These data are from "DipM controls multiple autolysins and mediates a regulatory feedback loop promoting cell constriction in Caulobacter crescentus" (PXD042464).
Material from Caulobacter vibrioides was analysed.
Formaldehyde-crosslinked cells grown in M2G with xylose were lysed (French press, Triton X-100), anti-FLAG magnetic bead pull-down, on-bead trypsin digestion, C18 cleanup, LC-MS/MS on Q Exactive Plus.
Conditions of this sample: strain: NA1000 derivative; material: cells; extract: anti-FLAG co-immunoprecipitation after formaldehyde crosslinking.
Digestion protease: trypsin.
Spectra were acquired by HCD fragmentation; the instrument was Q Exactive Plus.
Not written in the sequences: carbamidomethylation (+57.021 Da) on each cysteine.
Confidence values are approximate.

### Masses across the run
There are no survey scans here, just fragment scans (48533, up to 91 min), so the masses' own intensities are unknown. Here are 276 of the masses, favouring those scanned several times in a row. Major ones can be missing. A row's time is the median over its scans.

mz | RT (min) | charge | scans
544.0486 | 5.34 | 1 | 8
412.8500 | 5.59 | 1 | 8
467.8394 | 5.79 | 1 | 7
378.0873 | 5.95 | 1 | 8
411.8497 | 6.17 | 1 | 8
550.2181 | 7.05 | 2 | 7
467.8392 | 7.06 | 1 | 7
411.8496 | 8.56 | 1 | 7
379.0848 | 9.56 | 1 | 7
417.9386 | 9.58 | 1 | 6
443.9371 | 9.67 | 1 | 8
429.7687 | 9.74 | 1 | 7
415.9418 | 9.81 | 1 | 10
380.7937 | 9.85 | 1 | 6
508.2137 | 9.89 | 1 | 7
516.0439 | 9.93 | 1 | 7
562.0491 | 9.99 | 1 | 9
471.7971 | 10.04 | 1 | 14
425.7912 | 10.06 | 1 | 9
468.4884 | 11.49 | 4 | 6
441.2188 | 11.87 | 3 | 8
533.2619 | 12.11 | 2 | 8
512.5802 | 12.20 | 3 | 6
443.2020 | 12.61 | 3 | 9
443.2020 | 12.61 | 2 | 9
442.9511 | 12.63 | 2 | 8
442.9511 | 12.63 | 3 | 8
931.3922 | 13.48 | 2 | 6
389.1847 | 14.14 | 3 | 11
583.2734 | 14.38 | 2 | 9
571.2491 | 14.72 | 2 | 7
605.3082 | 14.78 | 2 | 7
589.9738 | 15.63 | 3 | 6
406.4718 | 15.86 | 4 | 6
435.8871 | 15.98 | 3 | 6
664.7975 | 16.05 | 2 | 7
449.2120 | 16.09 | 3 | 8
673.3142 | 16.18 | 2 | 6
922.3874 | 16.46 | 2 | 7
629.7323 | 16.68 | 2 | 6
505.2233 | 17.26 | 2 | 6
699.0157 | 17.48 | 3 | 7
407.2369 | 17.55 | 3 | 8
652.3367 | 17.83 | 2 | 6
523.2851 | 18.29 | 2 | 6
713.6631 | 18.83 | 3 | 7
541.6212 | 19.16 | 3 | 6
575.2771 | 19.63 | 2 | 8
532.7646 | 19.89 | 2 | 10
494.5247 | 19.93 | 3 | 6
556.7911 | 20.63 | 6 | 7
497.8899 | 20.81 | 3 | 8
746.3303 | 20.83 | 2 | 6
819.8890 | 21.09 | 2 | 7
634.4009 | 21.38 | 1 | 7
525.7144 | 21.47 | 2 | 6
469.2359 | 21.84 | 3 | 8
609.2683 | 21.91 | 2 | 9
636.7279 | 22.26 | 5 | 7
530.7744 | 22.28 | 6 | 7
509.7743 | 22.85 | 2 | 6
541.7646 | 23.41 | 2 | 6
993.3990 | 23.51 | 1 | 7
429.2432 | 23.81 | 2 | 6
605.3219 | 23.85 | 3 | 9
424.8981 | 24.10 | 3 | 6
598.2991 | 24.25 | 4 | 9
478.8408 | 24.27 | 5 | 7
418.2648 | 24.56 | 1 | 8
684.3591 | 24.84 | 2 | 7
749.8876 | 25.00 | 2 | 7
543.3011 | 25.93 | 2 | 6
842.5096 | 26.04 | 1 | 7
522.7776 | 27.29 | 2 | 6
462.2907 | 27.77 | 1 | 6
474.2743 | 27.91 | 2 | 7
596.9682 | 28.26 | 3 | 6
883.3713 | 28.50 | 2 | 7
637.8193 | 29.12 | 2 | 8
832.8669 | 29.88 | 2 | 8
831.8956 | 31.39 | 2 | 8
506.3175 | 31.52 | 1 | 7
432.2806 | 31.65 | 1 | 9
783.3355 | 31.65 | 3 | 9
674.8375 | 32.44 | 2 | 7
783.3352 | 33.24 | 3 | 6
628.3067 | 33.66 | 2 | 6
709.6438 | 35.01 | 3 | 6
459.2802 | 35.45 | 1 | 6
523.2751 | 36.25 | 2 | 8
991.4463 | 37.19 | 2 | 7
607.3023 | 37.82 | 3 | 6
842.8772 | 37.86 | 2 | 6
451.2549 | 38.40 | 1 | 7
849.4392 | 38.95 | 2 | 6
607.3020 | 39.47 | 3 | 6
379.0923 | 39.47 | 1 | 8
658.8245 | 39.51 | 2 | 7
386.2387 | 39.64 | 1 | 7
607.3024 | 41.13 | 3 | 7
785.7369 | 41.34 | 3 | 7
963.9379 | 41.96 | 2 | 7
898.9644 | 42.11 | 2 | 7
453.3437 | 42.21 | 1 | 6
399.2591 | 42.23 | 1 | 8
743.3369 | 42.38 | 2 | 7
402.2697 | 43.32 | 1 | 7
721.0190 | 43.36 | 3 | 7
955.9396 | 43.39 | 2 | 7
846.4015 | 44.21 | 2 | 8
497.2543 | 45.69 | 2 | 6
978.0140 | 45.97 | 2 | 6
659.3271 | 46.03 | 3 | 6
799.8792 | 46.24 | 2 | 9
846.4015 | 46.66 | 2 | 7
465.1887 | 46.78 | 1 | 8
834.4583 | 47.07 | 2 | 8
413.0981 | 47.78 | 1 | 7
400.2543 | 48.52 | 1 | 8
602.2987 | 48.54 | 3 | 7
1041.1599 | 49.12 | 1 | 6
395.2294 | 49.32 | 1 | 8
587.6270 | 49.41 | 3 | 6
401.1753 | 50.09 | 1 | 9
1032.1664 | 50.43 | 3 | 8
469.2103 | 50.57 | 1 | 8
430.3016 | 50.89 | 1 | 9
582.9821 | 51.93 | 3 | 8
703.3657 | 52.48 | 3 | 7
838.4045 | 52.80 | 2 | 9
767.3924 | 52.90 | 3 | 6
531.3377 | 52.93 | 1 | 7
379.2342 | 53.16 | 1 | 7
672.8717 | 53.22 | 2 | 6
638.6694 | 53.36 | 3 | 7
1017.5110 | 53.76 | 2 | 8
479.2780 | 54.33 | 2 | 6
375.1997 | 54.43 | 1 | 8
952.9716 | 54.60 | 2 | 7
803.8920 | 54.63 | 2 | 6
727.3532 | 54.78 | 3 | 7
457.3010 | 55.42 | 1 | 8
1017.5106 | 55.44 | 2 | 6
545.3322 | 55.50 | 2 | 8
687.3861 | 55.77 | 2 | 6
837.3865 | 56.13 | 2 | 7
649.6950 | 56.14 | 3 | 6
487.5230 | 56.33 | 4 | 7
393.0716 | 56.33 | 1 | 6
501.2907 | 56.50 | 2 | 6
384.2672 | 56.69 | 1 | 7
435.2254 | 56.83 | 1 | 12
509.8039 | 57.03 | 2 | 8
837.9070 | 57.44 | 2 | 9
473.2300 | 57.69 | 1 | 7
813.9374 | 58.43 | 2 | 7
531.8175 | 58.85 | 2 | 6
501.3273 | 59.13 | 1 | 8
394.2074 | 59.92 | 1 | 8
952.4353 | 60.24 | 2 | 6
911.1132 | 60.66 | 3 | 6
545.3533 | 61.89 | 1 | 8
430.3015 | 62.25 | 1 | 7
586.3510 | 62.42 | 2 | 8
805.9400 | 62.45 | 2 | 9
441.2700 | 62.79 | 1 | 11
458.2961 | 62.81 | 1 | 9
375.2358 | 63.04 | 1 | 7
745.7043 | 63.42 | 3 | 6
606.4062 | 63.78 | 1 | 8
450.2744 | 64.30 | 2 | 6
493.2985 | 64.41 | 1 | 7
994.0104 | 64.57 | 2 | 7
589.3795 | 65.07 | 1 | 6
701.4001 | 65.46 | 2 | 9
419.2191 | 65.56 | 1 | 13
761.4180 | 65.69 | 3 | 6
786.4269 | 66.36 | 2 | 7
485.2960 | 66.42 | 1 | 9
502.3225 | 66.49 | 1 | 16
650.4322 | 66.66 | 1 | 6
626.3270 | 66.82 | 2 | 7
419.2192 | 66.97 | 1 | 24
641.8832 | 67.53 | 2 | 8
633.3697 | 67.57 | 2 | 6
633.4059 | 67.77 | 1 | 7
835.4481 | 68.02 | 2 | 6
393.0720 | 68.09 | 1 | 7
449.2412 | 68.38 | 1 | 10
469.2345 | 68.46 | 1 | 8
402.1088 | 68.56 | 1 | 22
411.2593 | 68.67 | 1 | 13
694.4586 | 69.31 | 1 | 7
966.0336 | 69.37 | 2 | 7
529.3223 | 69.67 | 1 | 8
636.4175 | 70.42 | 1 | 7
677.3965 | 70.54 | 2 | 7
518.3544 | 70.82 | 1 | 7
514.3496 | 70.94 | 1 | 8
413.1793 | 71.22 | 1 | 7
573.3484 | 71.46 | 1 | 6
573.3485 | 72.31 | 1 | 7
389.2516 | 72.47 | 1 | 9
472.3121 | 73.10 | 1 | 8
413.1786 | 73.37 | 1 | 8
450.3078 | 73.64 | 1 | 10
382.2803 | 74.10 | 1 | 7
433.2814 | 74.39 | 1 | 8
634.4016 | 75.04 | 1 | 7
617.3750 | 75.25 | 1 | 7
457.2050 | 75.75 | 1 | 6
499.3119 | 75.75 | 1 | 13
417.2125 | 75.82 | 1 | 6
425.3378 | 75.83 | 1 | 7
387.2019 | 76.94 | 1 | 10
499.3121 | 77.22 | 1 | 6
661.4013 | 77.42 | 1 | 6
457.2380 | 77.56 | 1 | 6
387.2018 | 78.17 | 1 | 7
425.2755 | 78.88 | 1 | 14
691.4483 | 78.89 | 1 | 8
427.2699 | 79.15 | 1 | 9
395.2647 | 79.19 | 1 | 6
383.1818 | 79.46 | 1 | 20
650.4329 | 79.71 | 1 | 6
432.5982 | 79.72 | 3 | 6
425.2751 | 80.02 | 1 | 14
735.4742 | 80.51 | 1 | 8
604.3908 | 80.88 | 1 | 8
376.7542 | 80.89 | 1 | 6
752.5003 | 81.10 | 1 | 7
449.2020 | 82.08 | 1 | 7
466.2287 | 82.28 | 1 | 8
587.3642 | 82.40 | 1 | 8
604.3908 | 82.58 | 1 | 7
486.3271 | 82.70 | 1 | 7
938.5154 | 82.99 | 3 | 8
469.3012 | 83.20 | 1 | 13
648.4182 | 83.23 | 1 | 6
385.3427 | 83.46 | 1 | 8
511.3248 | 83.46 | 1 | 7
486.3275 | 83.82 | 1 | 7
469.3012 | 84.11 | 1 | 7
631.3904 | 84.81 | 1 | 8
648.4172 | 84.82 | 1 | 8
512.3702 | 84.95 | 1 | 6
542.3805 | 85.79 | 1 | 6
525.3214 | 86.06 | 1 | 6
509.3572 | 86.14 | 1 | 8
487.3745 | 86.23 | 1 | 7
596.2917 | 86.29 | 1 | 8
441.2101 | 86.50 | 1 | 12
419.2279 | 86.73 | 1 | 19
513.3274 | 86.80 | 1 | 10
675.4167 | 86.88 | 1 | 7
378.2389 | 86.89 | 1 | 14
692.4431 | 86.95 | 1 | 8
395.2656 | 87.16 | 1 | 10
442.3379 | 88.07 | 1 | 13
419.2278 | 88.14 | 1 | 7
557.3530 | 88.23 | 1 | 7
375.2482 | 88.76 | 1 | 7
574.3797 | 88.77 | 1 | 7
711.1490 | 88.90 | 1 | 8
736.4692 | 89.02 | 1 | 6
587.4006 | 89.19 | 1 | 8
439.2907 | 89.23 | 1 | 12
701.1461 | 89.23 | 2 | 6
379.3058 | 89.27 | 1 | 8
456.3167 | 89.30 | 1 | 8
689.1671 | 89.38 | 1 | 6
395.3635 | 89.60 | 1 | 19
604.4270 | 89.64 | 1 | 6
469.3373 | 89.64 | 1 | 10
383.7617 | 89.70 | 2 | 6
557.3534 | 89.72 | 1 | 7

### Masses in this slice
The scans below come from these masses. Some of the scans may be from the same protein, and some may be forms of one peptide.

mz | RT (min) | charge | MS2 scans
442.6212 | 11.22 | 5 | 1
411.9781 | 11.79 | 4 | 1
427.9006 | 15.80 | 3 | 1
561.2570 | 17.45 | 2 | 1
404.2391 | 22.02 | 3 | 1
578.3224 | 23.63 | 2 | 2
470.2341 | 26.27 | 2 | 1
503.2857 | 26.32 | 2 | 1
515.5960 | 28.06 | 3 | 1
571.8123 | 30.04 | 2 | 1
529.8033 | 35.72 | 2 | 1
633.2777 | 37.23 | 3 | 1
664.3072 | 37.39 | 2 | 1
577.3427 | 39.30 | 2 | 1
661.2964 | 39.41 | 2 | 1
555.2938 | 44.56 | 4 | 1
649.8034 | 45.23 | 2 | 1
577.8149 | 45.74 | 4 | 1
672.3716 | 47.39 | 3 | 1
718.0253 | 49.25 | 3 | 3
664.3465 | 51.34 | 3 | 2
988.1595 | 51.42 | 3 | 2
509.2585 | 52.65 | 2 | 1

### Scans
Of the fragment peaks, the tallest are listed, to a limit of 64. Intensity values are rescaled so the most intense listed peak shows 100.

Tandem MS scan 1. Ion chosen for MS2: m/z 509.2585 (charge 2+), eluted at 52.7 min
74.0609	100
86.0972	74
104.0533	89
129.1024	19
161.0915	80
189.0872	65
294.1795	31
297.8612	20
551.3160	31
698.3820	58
Fragment matches: 74.0609: a1, 86.0972: imm(L/I), 104.0533: imm(M), 129.1024: y1-H2O, 161.0915: a2, 189.0872: b2, 294.1795: y2, 551.3160: y5, 698.3820: y6
Plausible peptides:
1. TSMFSGLFK | 99%

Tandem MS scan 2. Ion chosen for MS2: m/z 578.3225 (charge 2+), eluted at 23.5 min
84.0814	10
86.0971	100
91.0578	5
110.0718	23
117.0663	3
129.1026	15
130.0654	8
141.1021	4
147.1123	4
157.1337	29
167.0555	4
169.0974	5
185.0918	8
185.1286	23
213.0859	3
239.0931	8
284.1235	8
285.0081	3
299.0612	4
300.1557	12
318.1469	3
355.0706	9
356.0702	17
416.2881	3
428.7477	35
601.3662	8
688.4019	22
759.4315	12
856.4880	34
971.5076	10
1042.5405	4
Fragment matches: 84.0814: imm(K-NH3), 86.0971: imm(L/I), 129.1026: y1-H2O, 141.1021: int(PA-CO), 147.1123: y1, 157.1337: a2, 169.0974: int(PA), 185.0918: int(DP-CO), 185.1286: b2, 213.0859: int(DP), 284.1235: int(ADP), 300.1557: b3, 416.2881: y4, 428.7477: y9++, 601.3662: y6, 688.4019: y7, 759.4315: y8, 856.4880: y9, 971.5076: y10, 1042.5405: y11
Plausible peptides:
1. IADPASGQGLVK | 99%

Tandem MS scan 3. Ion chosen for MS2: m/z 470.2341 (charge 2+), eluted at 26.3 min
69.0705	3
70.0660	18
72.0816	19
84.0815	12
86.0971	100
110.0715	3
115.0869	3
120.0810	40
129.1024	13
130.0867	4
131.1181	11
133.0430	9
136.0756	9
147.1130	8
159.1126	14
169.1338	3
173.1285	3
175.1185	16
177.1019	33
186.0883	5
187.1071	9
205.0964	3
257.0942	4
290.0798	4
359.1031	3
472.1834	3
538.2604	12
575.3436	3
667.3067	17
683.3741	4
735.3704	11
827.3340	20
Fragment matches: 72.0816: imm(V), 84.0815: imm(K-NH3), 86.0971: imm(L/I), 120.0810: imm(F), 129.1024: y1-H2O, 130.0867: y1-NH3, 133.0430: imm(C(cam)), 147.1130: y1, 177.1019: a2, 205.0964: b2, 290.0798: int(CE), 575.3436: y5, 735.3704: y6
Plausible peptides:
1. GFCESIVK | 90%

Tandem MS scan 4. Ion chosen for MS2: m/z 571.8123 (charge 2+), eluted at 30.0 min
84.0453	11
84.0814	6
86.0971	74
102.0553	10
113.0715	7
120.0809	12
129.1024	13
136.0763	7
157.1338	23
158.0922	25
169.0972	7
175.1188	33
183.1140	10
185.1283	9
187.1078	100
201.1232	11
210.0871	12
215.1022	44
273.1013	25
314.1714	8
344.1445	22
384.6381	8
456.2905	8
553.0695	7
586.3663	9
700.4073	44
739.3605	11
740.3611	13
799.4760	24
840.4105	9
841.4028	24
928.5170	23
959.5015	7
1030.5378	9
Fragment matches: 84.0453: imm(E-H2O), 86.0971: imm(L/I), 102.0553: imm(E), 158.0922: y1-NH3, 175.1188: y1, 187.1078: a2, 215.1022: b2, 344.1445: b3, 586.3663: y5, 700.4073: y6, 799.4760: y7, 928.5170: y8
Plausible peptides:
1. DVEVNGQLIR | 99%

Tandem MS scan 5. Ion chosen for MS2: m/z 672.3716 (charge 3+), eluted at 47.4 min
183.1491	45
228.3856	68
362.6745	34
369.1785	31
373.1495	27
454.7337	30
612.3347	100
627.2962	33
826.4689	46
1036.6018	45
Fragment matches: 362.6745: b7++, 369.1785: int(PAEA), 454.7337: b9++, 612.3347: y6, 627.2962: b6, 826.4689: y8, 1036.6018: y10
Plausible peptides:
1. SPHYAAPIAAPITLPAEAPK | 90%

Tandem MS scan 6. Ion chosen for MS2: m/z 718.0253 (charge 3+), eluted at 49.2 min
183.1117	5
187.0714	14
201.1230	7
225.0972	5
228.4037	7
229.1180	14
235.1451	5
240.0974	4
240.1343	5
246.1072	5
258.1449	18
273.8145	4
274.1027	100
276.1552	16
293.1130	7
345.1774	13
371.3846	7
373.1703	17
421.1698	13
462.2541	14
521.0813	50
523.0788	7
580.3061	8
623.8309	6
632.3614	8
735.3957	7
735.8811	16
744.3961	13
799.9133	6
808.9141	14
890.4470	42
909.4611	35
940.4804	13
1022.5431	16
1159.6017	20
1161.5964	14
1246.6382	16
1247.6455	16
Fragment matches: 183.1117: int(LS-H2O), 187.0714: int(GE), 201.1230: int(LS), 225.0972: int(SH), 229.1180: int(EV), 246.1072: a3, 258.1449: y2-H2O, 274.1027: b3, 276.1552: y2, 293.1130: int(YE), 345.1774: a4, 373.1703: b4, 421.1698: int(YEQ), 462.2541: y4, 580.3061: y11++, 623.8309: y12++, 632.3614: y6, 735.3957: y14-H2O++, 735.8811: y14-NH3++, 744.3961: y14++, 799.9133: y15-H2O++, 808.9141: y15++, 890.4470: y16++, 909.4611: y9, 1022.5431: y10, 1159.6017: y11, 1246.6382: y12, 1247.6455: y12 isotope
Plausible peptides:
1. SGEVYEQLSHLGGYGLSVEK | 99%

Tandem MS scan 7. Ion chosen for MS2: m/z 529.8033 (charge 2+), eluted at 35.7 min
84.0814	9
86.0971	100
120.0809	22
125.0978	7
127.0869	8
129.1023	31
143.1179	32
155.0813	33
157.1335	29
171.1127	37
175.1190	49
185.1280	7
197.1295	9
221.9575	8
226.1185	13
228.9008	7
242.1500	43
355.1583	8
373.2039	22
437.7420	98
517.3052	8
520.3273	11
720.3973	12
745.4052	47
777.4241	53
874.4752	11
Fragment matches: 86.0971: imm(L/I), 120.0809: imm(F), 127.0869: int(PG-CO), 155.0813: int(PG), 157.1335: a2, 175.1190: y1, 185.1280: b2, 226.1185: int(APG), 355.1583: int(PGAE), 437.7420: y8++, 520.3273: y4, 720.3973: y6, 777.4241: y7, 874.4752: y8
Plausible peptides:
1. LAPGAEVFVR | 99%

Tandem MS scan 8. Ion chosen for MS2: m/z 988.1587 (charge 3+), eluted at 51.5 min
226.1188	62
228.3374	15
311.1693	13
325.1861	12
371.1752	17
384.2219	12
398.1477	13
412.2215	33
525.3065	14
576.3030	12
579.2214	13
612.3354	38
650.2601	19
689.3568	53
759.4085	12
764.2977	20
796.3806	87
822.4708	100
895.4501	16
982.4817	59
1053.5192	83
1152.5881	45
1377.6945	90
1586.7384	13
Fragment matches: 226.1188: int(PQ), 311.1693: int(PNV), 325.1861: int(PQV), 384.2219: a4, 412.2215: b4, 525.3065: b5, 576.3030: y6, 579.2214: int(PGCTY), 612.3354: b6, 650.2601: int(PGCTYA), 689.3568: y14++, 796.3806: y8, 822.4708: b8, 895.4501: y9, 982.4817: y10, 1053.5192: y11, 1152.5881: y12, 1377.6945: y14
Plausible peptides:
1. TPNVLSPIPGCTYANPQVASVGYTEAGAK | 90%

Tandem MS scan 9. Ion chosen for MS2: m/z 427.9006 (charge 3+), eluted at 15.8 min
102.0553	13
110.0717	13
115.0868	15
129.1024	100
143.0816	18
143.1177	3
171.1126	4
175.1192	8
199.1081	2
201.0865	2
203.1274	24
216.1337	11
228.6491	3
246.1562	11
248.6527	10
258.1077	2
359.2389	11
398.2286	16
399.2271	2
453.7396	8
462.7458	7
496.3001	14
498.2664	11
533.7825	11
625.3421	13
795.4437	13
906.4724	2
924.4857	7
Fragment matches: 102.0553: imm(E), 110.0717: imm(H), 115.0868: int(AA-CO), 143.0816: int(AA), 143.1177: int(GL-CO), 171.1126: int(GL), 175.1192: y1, 199.1081: b2-NH3, 201.0865: int(AE), 216.1337: b2, 246.1562: y2, 248.6527: y4++, 258.1077: int(AEG), 359.2389: y3, 398.2286: y7++, 453.7396: y8-H2O++, 462.7458: y8++, 496.3001: y4, 498.2664: y9++, 533.7825: y10++, 625.3421: y5, 795.4437: y7, 906.4724: y8-H2O, 924.4857: y8
Plausible peptides:
1. SKAAEGLEHLAR | 99%

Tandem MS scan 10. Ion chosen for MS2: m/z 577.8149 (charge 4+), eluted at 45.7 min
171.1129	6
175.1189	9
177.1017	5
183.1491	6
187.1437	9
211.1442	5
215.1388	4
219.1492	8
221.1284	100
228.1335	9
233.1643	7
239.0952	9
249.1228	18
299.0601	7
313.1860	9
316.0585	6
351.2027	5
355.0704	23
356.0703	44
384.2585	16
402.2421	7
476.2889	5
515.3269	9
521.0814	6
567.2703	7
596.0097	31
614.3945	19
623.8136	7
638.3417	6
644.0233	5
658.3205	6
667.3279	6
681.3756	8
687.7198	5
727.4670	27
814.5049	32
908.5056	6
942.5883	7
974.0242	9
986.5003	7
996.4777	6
Fragment matches: 175.1189: y1, 221.1284: a2, 249.1228: b2, 402.2421: y3, 476.2889: y8++, 515.3269: y4, 614.3945: y5, 814.5049: y7, 974.0242: y18++
Plausible peptides:
1. TFLGEVGPRPSTDHSLVLLNR | 90%

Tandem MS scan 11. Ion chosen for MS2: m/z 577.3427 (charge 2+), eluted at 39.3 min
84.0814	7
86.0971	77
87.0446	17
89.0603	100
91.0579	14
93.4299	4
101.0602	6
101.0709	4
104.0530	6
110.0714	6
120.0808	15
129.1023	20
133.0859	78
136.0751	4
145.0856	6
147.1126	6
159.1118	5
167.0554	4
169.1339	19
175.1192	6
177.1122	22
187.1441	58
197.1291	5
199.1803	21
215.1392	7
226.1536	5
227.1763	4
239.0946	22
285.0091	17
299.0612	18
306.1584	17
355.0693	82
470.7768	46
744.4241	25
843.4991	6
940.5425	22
Fragment matches: 84.0814: imm(K-NH3), 86.0971: imm(L/I), 101.0709: imm(Q), 175.1192: y1, 226.1536: b2
Plausible peptides:
1. KPLTSARPQR | 35%

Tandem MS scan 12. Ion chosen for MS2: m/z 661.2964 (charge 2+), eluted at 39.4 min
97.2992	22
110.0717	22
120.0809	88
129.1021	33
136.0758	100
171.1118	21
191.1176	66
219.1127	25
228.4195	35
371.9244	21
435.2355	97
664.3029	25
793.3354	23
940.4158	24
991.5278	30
Fragment matches: 120.0809: imm(F), 136.0758: imm(Y), 191.1176: a2, 219.1127: b2, 435.2355: y3, 664.3029: y5, 940.4158: y7
Plausible peptides:
1. AFYFENDPYR | 99%

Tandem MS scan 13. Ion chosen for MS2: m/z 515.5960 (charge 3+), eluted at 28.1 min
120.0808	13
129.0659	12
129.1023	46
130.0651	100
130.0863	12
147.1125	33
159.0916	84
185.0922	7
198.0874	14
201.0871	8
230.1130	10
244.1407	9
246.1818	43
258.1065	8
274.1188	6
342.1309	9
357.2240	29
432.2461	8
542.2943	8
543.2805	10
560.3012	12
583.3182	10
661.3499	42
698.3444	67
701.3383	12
Fragment matches: 129.1023: y1-H2O, 130.0863: y1-NH3, 147.1125: y1, 159.0916: imm(W), 230.1130: int(TQ), 244.1407: b2, 246.1818: y2, 342.1309: int(PED), 357.2240: b3, 432.2461: y4, 542.2943: y5-H2O, 543.2805: y5-NH3, 560.3012: y5, 583.3182: b5, 661.3499: y6, 698.3444: b6
Plausible peptides:
1. SRLPEDWTQADVK | 99%

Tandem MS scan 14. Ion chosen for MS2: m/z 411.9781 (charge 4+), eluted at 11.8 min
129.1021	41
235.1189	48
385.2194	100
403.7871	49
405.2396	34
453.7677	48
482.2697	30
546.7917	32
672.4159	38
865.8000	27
Fragment matches: 235.1189: int(PH), 385.2194: b3, 405.2396: y8++, 453.7677: y9++, 482.2697: b4, 546.7917: y11++, 672.4159: y7
Plausible peptides:
1. RLDPAADPHAVKGAAR | 90%

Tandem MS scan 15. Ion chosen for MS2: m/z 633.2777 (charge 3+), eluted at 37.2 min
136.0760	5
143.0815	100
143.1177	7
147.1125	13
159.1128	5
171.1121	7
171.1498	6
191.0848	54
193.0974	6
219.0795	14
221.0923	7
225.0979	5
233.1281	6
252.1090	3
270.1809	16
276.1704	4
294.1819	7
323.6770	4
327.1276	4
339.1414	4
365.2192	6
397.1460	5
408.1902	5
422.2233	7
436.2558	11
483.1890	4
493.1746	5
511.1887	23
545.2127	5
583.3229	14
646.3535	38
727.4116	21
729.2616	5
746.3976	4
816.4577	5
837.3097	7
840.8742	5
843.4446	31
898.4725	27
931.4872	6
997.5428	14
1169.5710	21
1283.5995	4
Fragment matches: 136.0760: imm(Y), 147.1125: y1, 191.0848: a2, 219.0795: b2, 276.1704: y2-H2O, 294.1819: y2, 327.1276: int(PND), 339.1414: int(SHN), 365.2192: y3, 397.1460: int(GDSH), 408.1902: int(PYF), 422.2233: y7++, 436.2558: y4, 583.3229: y5, 729.2616: b7, 746.3976: y6, 843.4446: y7, 1169.5710: y10, 1283.5995: y11
Plausible peptides:
1. SMGDSHNPNDPYFAAFK | 99%

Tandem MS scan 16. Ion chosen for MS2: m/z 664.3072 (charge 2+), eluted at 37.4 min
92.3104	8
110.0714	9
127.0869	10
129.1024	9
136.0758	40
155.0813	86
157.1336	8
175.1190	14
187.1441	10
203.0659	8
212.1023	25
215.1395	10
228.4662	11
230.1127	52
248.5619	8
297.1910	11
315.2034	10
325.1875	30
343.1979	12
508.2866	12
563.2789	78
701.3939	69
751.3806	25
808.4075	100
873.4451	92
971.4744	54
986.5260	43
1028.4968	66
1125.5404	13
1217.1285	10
Fragment matches: 127.0869: int(PG-CO), 136.0758: imm(Y), 155.0813: int(PG), 175.1190: y1, 203.0659: b2, 508.2866: y4, 563.2789: y10++, 751.3806: y6, 808.4075: y7, 971.4744: y8, 1028.4968: y9, 1125.5404: y10
Plausible peptides:
1. SDPGYGGWAYVR | 99%
Probably co-isolated: GATLIGDGPSALTR/2 at m/z 664.86, with 230.1127: b3, 343.1979: b4, 701.3939: y7, 873.4451: y9, 986.5260: y10

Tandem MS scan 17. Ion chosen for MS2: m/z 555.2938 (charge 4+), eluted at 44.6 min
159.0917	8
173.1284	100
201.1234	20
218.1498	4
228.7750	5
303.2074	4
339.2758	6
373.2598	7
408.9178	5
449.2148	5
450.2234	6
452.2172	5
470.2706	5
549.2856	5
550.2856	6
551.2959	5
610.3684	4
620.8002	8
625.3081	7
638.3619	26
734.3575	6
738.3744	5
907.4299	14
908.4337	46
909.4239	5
Fragment matches: 159.0917: imm(W), 470.2706: b4, 610.3684: a6, 620.8002: y10++, 625.3081: y4, 638.3619: b6, 734.3575: y13++
Plausible peptides:
1. AREIPAIGAVSDGDKIWTYR | 90%

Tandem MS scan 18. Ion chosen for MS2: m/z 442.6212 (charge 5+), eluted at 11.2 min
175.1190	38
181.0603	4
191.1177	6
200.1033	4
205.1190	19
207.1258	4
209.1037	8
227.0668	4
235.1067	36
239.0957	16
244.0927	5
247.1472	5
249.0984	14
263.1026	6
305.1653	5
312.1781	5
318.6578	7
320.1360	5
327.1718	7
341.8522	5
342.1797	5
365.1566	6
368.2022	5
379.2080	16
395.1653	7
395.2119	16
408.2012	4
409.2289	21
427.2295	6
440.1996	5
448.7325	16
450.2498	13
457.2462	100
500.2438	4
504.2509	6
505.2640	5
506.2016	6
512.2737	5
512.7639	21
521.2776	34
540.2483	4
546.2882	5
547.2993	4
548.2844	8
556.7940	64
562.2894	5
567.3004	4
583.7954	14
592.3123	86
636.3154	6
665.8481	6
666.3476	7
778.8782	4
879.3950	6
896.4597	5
Fragment matches: 175.1190: y1, 200.1033: int(AQ), 205.1190: y3++, 209.1037: int(HA), 235.1067: int(DF-CO), 244.0927: int(DQ), 263.1026: int(DF), 305.1653: y7+++, 312.1781: y2, 318.6578: b6++, 368.2022: int(PNR), 379.2080: b3, 395.1653: int(HAAD), 395.2119: y10+++, 408.2012: int(QHAA), 409.2289: y3, 440.1996: b8++, 448.7325: y7-NH3++, 450.2498: b4, 457.2462: y7++, 504.2509: b5-NH3, 505.2640: int(PNRH), 512.7639: y8-NH3++, 521.2776: b5, 540.2483: b10-H2O++, 546.2882: y4, 548.2844: y9-NH3++, 556.7940: y9++, 583.7954: y10-NH3++, 592.3123: y10++, 636.3154: b6, 665.8481: y11++, 666.3476: y11++ isotope, 778.8782: y13-NH3++, 879.3950: b8, 896.4597: y7-NH3
Plausible peptides:
1. LQHAADQDFAAQPNRHPHR | 99%

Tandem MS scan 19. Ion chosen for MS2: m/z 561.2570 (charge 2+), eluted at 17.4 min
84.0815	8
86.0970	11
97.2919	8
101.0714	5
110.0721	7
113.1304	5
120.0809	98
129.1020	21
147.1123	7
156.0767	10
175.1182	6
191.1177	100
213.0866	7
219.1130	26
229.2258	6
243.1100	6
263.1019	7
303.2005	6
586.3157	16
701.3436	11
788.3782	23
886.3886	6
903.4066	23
Fragment matches: none made
Plausible peptides: no peptide assigned

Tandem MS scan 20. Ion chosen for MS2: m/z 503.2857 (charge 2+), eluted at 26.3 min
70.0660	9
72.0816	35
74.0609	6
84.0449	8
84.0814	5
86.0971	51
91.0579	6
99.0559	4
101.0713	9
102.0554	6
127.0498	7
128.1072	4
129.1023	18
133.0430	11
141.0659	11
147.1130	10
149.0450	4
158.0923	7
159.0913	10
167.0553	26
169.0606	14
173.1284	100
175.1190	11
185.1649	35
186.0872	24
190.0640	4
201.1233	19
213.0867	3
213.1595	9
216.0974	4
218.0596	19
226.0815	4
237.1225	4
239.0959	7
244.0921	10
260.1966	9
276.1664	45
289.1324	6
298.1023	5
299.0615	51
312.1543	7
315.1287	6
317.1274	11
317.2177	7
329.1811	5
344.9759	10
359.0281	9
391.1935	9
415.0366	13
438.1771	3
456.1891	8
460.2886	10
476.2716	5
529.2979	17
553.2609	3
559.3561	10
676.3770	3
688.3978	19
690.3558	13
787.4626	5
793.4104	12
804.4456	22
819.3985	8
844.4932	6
Fragment matches: 70.0660: imm(P), 72.0816: imm(V), 74.0609: imm(T), 84.0814: imm(K-NH3), 86.0971: imm(L/I), 129.1023: y1-H2O, 147.1130: y1, 185.1649: a2, 201.1233: y2-NH3, 213.1595: b2, 312.1543: int(PDV), 317.2177: y3, 529.2979: y5, 793.4104: y7
Plausible peptides:
1. LVTYPDVAK | 35%
2. TVGASITDIK isolated at M+1 | 20%
More than one sequence is compatible with the scan.
Probably co-isolated: ANEWLDTR/2 at m/z 502.74, with 175.1190: y1, 186.0872: b2, 276.1664: y2, 315.1287: b3, 391.1935: y3, 690.3558: y5, 819.3985: y6

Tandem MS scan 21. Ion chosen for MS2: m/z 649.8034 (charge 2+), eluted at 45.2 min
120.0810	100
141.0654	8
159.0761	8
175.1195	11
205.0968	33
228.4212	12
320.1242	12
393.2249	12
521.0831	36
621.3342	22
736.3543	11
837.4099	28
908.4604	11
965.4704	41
Fragment matches: 120.0810: imm(F), 159.0761: a2, 175.1195: y1, 205.0968: int(FG), 320.1242: int(DFG), 393.2249: y3, 621.3342: y5, 736.3543: y6, 837.4099: y7, 908.4604: y8, 965.4704: y9
Plausible peptides:
1. ADFGATDLDAFR | 99%

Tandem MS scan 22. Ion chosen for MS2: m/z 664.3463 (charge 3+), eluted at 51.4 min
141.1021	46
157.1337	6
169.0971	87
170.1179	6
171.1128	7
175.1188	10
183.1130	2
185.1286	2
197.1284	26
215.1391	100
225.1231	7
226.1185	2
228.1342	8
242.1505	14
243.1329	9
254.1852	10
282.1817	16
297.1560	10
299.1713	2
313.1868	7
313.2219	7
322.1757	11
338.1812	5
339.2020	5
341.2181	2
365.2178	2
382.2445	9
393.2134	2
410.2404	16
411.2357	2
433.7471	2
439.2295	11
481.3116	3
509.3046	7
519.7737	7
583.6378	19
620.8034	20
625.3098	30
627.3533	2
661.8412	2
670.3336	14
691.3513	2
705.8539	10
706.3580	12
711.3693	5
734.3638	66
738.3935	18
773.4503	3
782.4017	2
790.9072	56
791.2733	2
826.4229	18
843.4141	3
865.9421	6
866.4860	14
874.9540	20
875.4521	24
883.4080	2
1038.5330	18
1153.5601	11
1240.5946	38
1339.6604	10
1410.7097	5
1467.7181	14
Against scan 17, the neutral mass is about 227.13 Da lighter. Recurring here: that scan's y4, y10++ and y13++.
Fragment matches: 141.1021: int(PA-CO), 157.1337: int(AI-CO), 169.0971: int(PA), 171.1128: int(IG), 175.1188: y1, 185.1286: int(AI), 215.1391: a2, 225.1231: b2-H2O, 228.1342: int(GAV), 242.1505: int(AIG), 243.1329: b2, 282.1817: int(IPA), 313.1868: int(AIGA), 322.1757: b3-H2O, 338.1812: y2, 339.2020: int(PAIG), 341.2181: int(IGAV), 393.2134: b4-H2O, 410.2404: int(PAIGA), 433.7471: y6++, 439.2295: y3, 509.3046: int(PAIGAV), 519.7737: y8++, 583.6378: y16+++, 620.8034: y10++, 625.3098: y4, 670.3336: y11++, 705.8539: y12++, 706.3580: y12++ isotope, 734.3638: y13++, 738.3935: y5, 782.4017: y14-NH3++, 790.9072: y14++, 826.4229: y15++, 865.9421: y16-H2O++, 866.4860: y6, 874.9540: y16++, 875.4521: y16++ isotope, 1038.5330: y8, 1153.5601: y9, 1240.5946: y10, 1339.6604: y11, 1410.7097: y12, 1467.7181: y13
Plausible peptides:
1. EIPAIGAVSDGDKIWTYR | 99%

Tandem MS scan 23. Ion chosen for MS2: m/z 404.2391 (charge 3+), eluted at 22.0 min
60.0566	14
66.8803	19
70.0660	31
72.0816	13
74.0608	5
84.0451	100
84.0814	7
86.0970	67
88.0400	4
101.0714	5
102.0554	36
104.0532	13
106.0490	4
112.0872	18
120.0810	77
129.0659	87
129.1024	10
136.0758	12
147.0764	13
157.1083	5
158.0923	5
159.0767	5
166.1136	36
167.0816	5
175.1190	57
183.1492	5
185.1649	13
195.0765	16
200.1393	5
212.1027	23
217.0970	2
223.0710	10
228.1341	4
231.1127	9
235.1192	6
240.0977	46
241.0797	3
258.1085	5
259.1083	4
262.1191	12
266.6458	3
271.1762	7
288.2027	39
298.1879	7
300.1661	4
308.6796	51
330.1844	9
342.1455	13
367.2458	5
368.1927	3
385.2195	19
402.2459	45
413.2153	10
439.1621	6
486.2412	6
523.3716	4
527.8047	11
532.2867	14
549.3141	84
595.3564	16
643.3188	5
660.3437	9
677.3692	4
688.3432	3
Fragment matches: 70.0660: imm(P), 86.0970: imm(L/I), 88.0400: imm(D), 112.0872: imm(R-NH3), 157.1083: y1-H2O, 158.0923: y1-NH3, 166.1136: y2++, 175.1190: y1, 300.1661: y5-NH3++, 308.6796: y5++, 367.2458: b3, 486.2412: y4-NH3, 527.8047: y9++, 595.3564: b5
Plausible peptides:
1. RPILDLGDRR | 99%

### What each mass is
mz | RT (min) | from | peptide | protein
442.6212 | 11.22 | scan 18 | LQHAADQDFAAQPNRHPHR | ABC transporter permease (A0A0H3C8G6)
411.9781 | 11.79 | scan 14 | RLDPAADPHAVKGAAR | Phytoene/squalene synthase family protein (A0A0H3CB12)
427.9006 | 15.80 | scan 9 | SKAAEGLEHLAR | cpaE
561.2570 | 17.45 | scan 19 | unknown | -
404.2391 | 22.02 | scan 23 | RPILDLGDRR | Spx/MgsR-related protein (A0A0H3CA40)
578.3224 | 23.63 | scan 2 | IADPASGQGLVK | Iron-sulfur cluster carrier protein (A0A0H3CBE0)
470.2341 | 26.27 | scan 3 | GFCESIVK | Glycosyltransferase (A0A0H3C5G9)
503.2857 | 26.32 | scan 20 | LVTYPDVAK (only a guess) | Uncharacterized protein (A0A0H3C499), if the peptide is right
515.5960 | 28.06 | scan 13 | SRLPEDWTQADVK | Phytoene/squalene synthase family protein (A0A0H3CB12)
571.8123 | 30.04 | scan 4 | DVEVNGQLIR | Cytochrome P450 CypX (A0A0H3C733)
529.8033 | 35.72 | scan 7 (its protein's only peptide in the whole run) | LAPGAEVFVR | flmE (rests on one peptide)
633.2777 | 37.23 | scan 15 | SMGDSHNPNDPYFAAFK | ABC transporter permease (A0A0H3C8G6)
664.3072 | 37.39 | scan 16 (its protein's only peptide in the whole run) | SDPGYGGWAYVR | Uncharacterized protein (A0A0H3C8Q0) (rests on one peptide)
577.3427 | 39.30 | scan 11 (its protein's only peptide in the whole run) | KPLTSARPQR (only a guess) | Uncharacterized protein (Q9A4W1), if the peptide is right (rests on one peptide)
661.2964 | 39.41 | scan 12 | AFYFENDPYR | Glycosyltransferase (A0A0H3C5G9)
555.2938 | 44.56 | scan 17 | AREIPAIGAVSDGDKIWTYR | Dihydrolipoyl dehydrogenase (A0A0H3C955)
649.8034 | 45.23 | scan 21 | ADFGATDLDAFR | Acyl-CoA dehydrogenase (A0A0H3CB66)
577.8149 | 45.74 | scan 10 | TFLGEVGPRPSTDHSLVLLNR | Uncharacterized protein (A0A0H3C499)
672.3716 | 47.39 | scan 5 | SPHYAAPIAAPITLPAEAPK | Glycosyltransferase family 99 protein WbsX (A0A0H3C4C1)
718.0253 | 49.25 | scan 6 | SGEVYEQLSHLGGYGLSVEK | Dihydrolipoyl dehydrogenase (A0A0H3C955)
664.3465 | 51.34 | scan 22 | EIPAIGAVSDGDKIWTYR | Dihydrolipoyl dehydrogenase (A0A0H3C955)
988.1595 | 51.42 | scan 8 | TPNVLSPIPGCTYANPQVASVGYTEAGAK | Dihydrolipoyl dehydrogenase (A0A0H3C955)
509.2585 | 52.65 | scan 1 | TSMFSGLFK | cpaE

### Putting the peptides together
- Scans 1 and 9: 2 peptides of Pilus assembly ATPase CpaE (cpaE, A0A0H3CAK9). These scans cover residues 483-494 and 507-515 of its 517 residues.
- Scans 3 and 12: 2 peptides of Glycosyltransferase (CCNA_00466, A0A0H3C5G9). These scans cover residues 23-30 and 185-194 of its 414 residues.
- Scans 6, 8, 17 and 22: 4 peptides of Dihydrolipoyl dehydrogenase (CCNA_01805, A0A0H3C955). These scans cover residues 56-75, 150-169 and 340-368 of its 466 residues.
- Scans 13 and 14: 2 peptides of Phytoene/squalene synthase family protein (CCNA_02066, A0A0H3CB12). These scans cover residues 136-151 and 167-179 of its 237 residues.
- Scans 15 and 18: 2 peptides of ABC transporter permease (CCNA_01587, A0A0H3C8G6). These scans cover residues 53-71 and 285-301 of its 482 residues.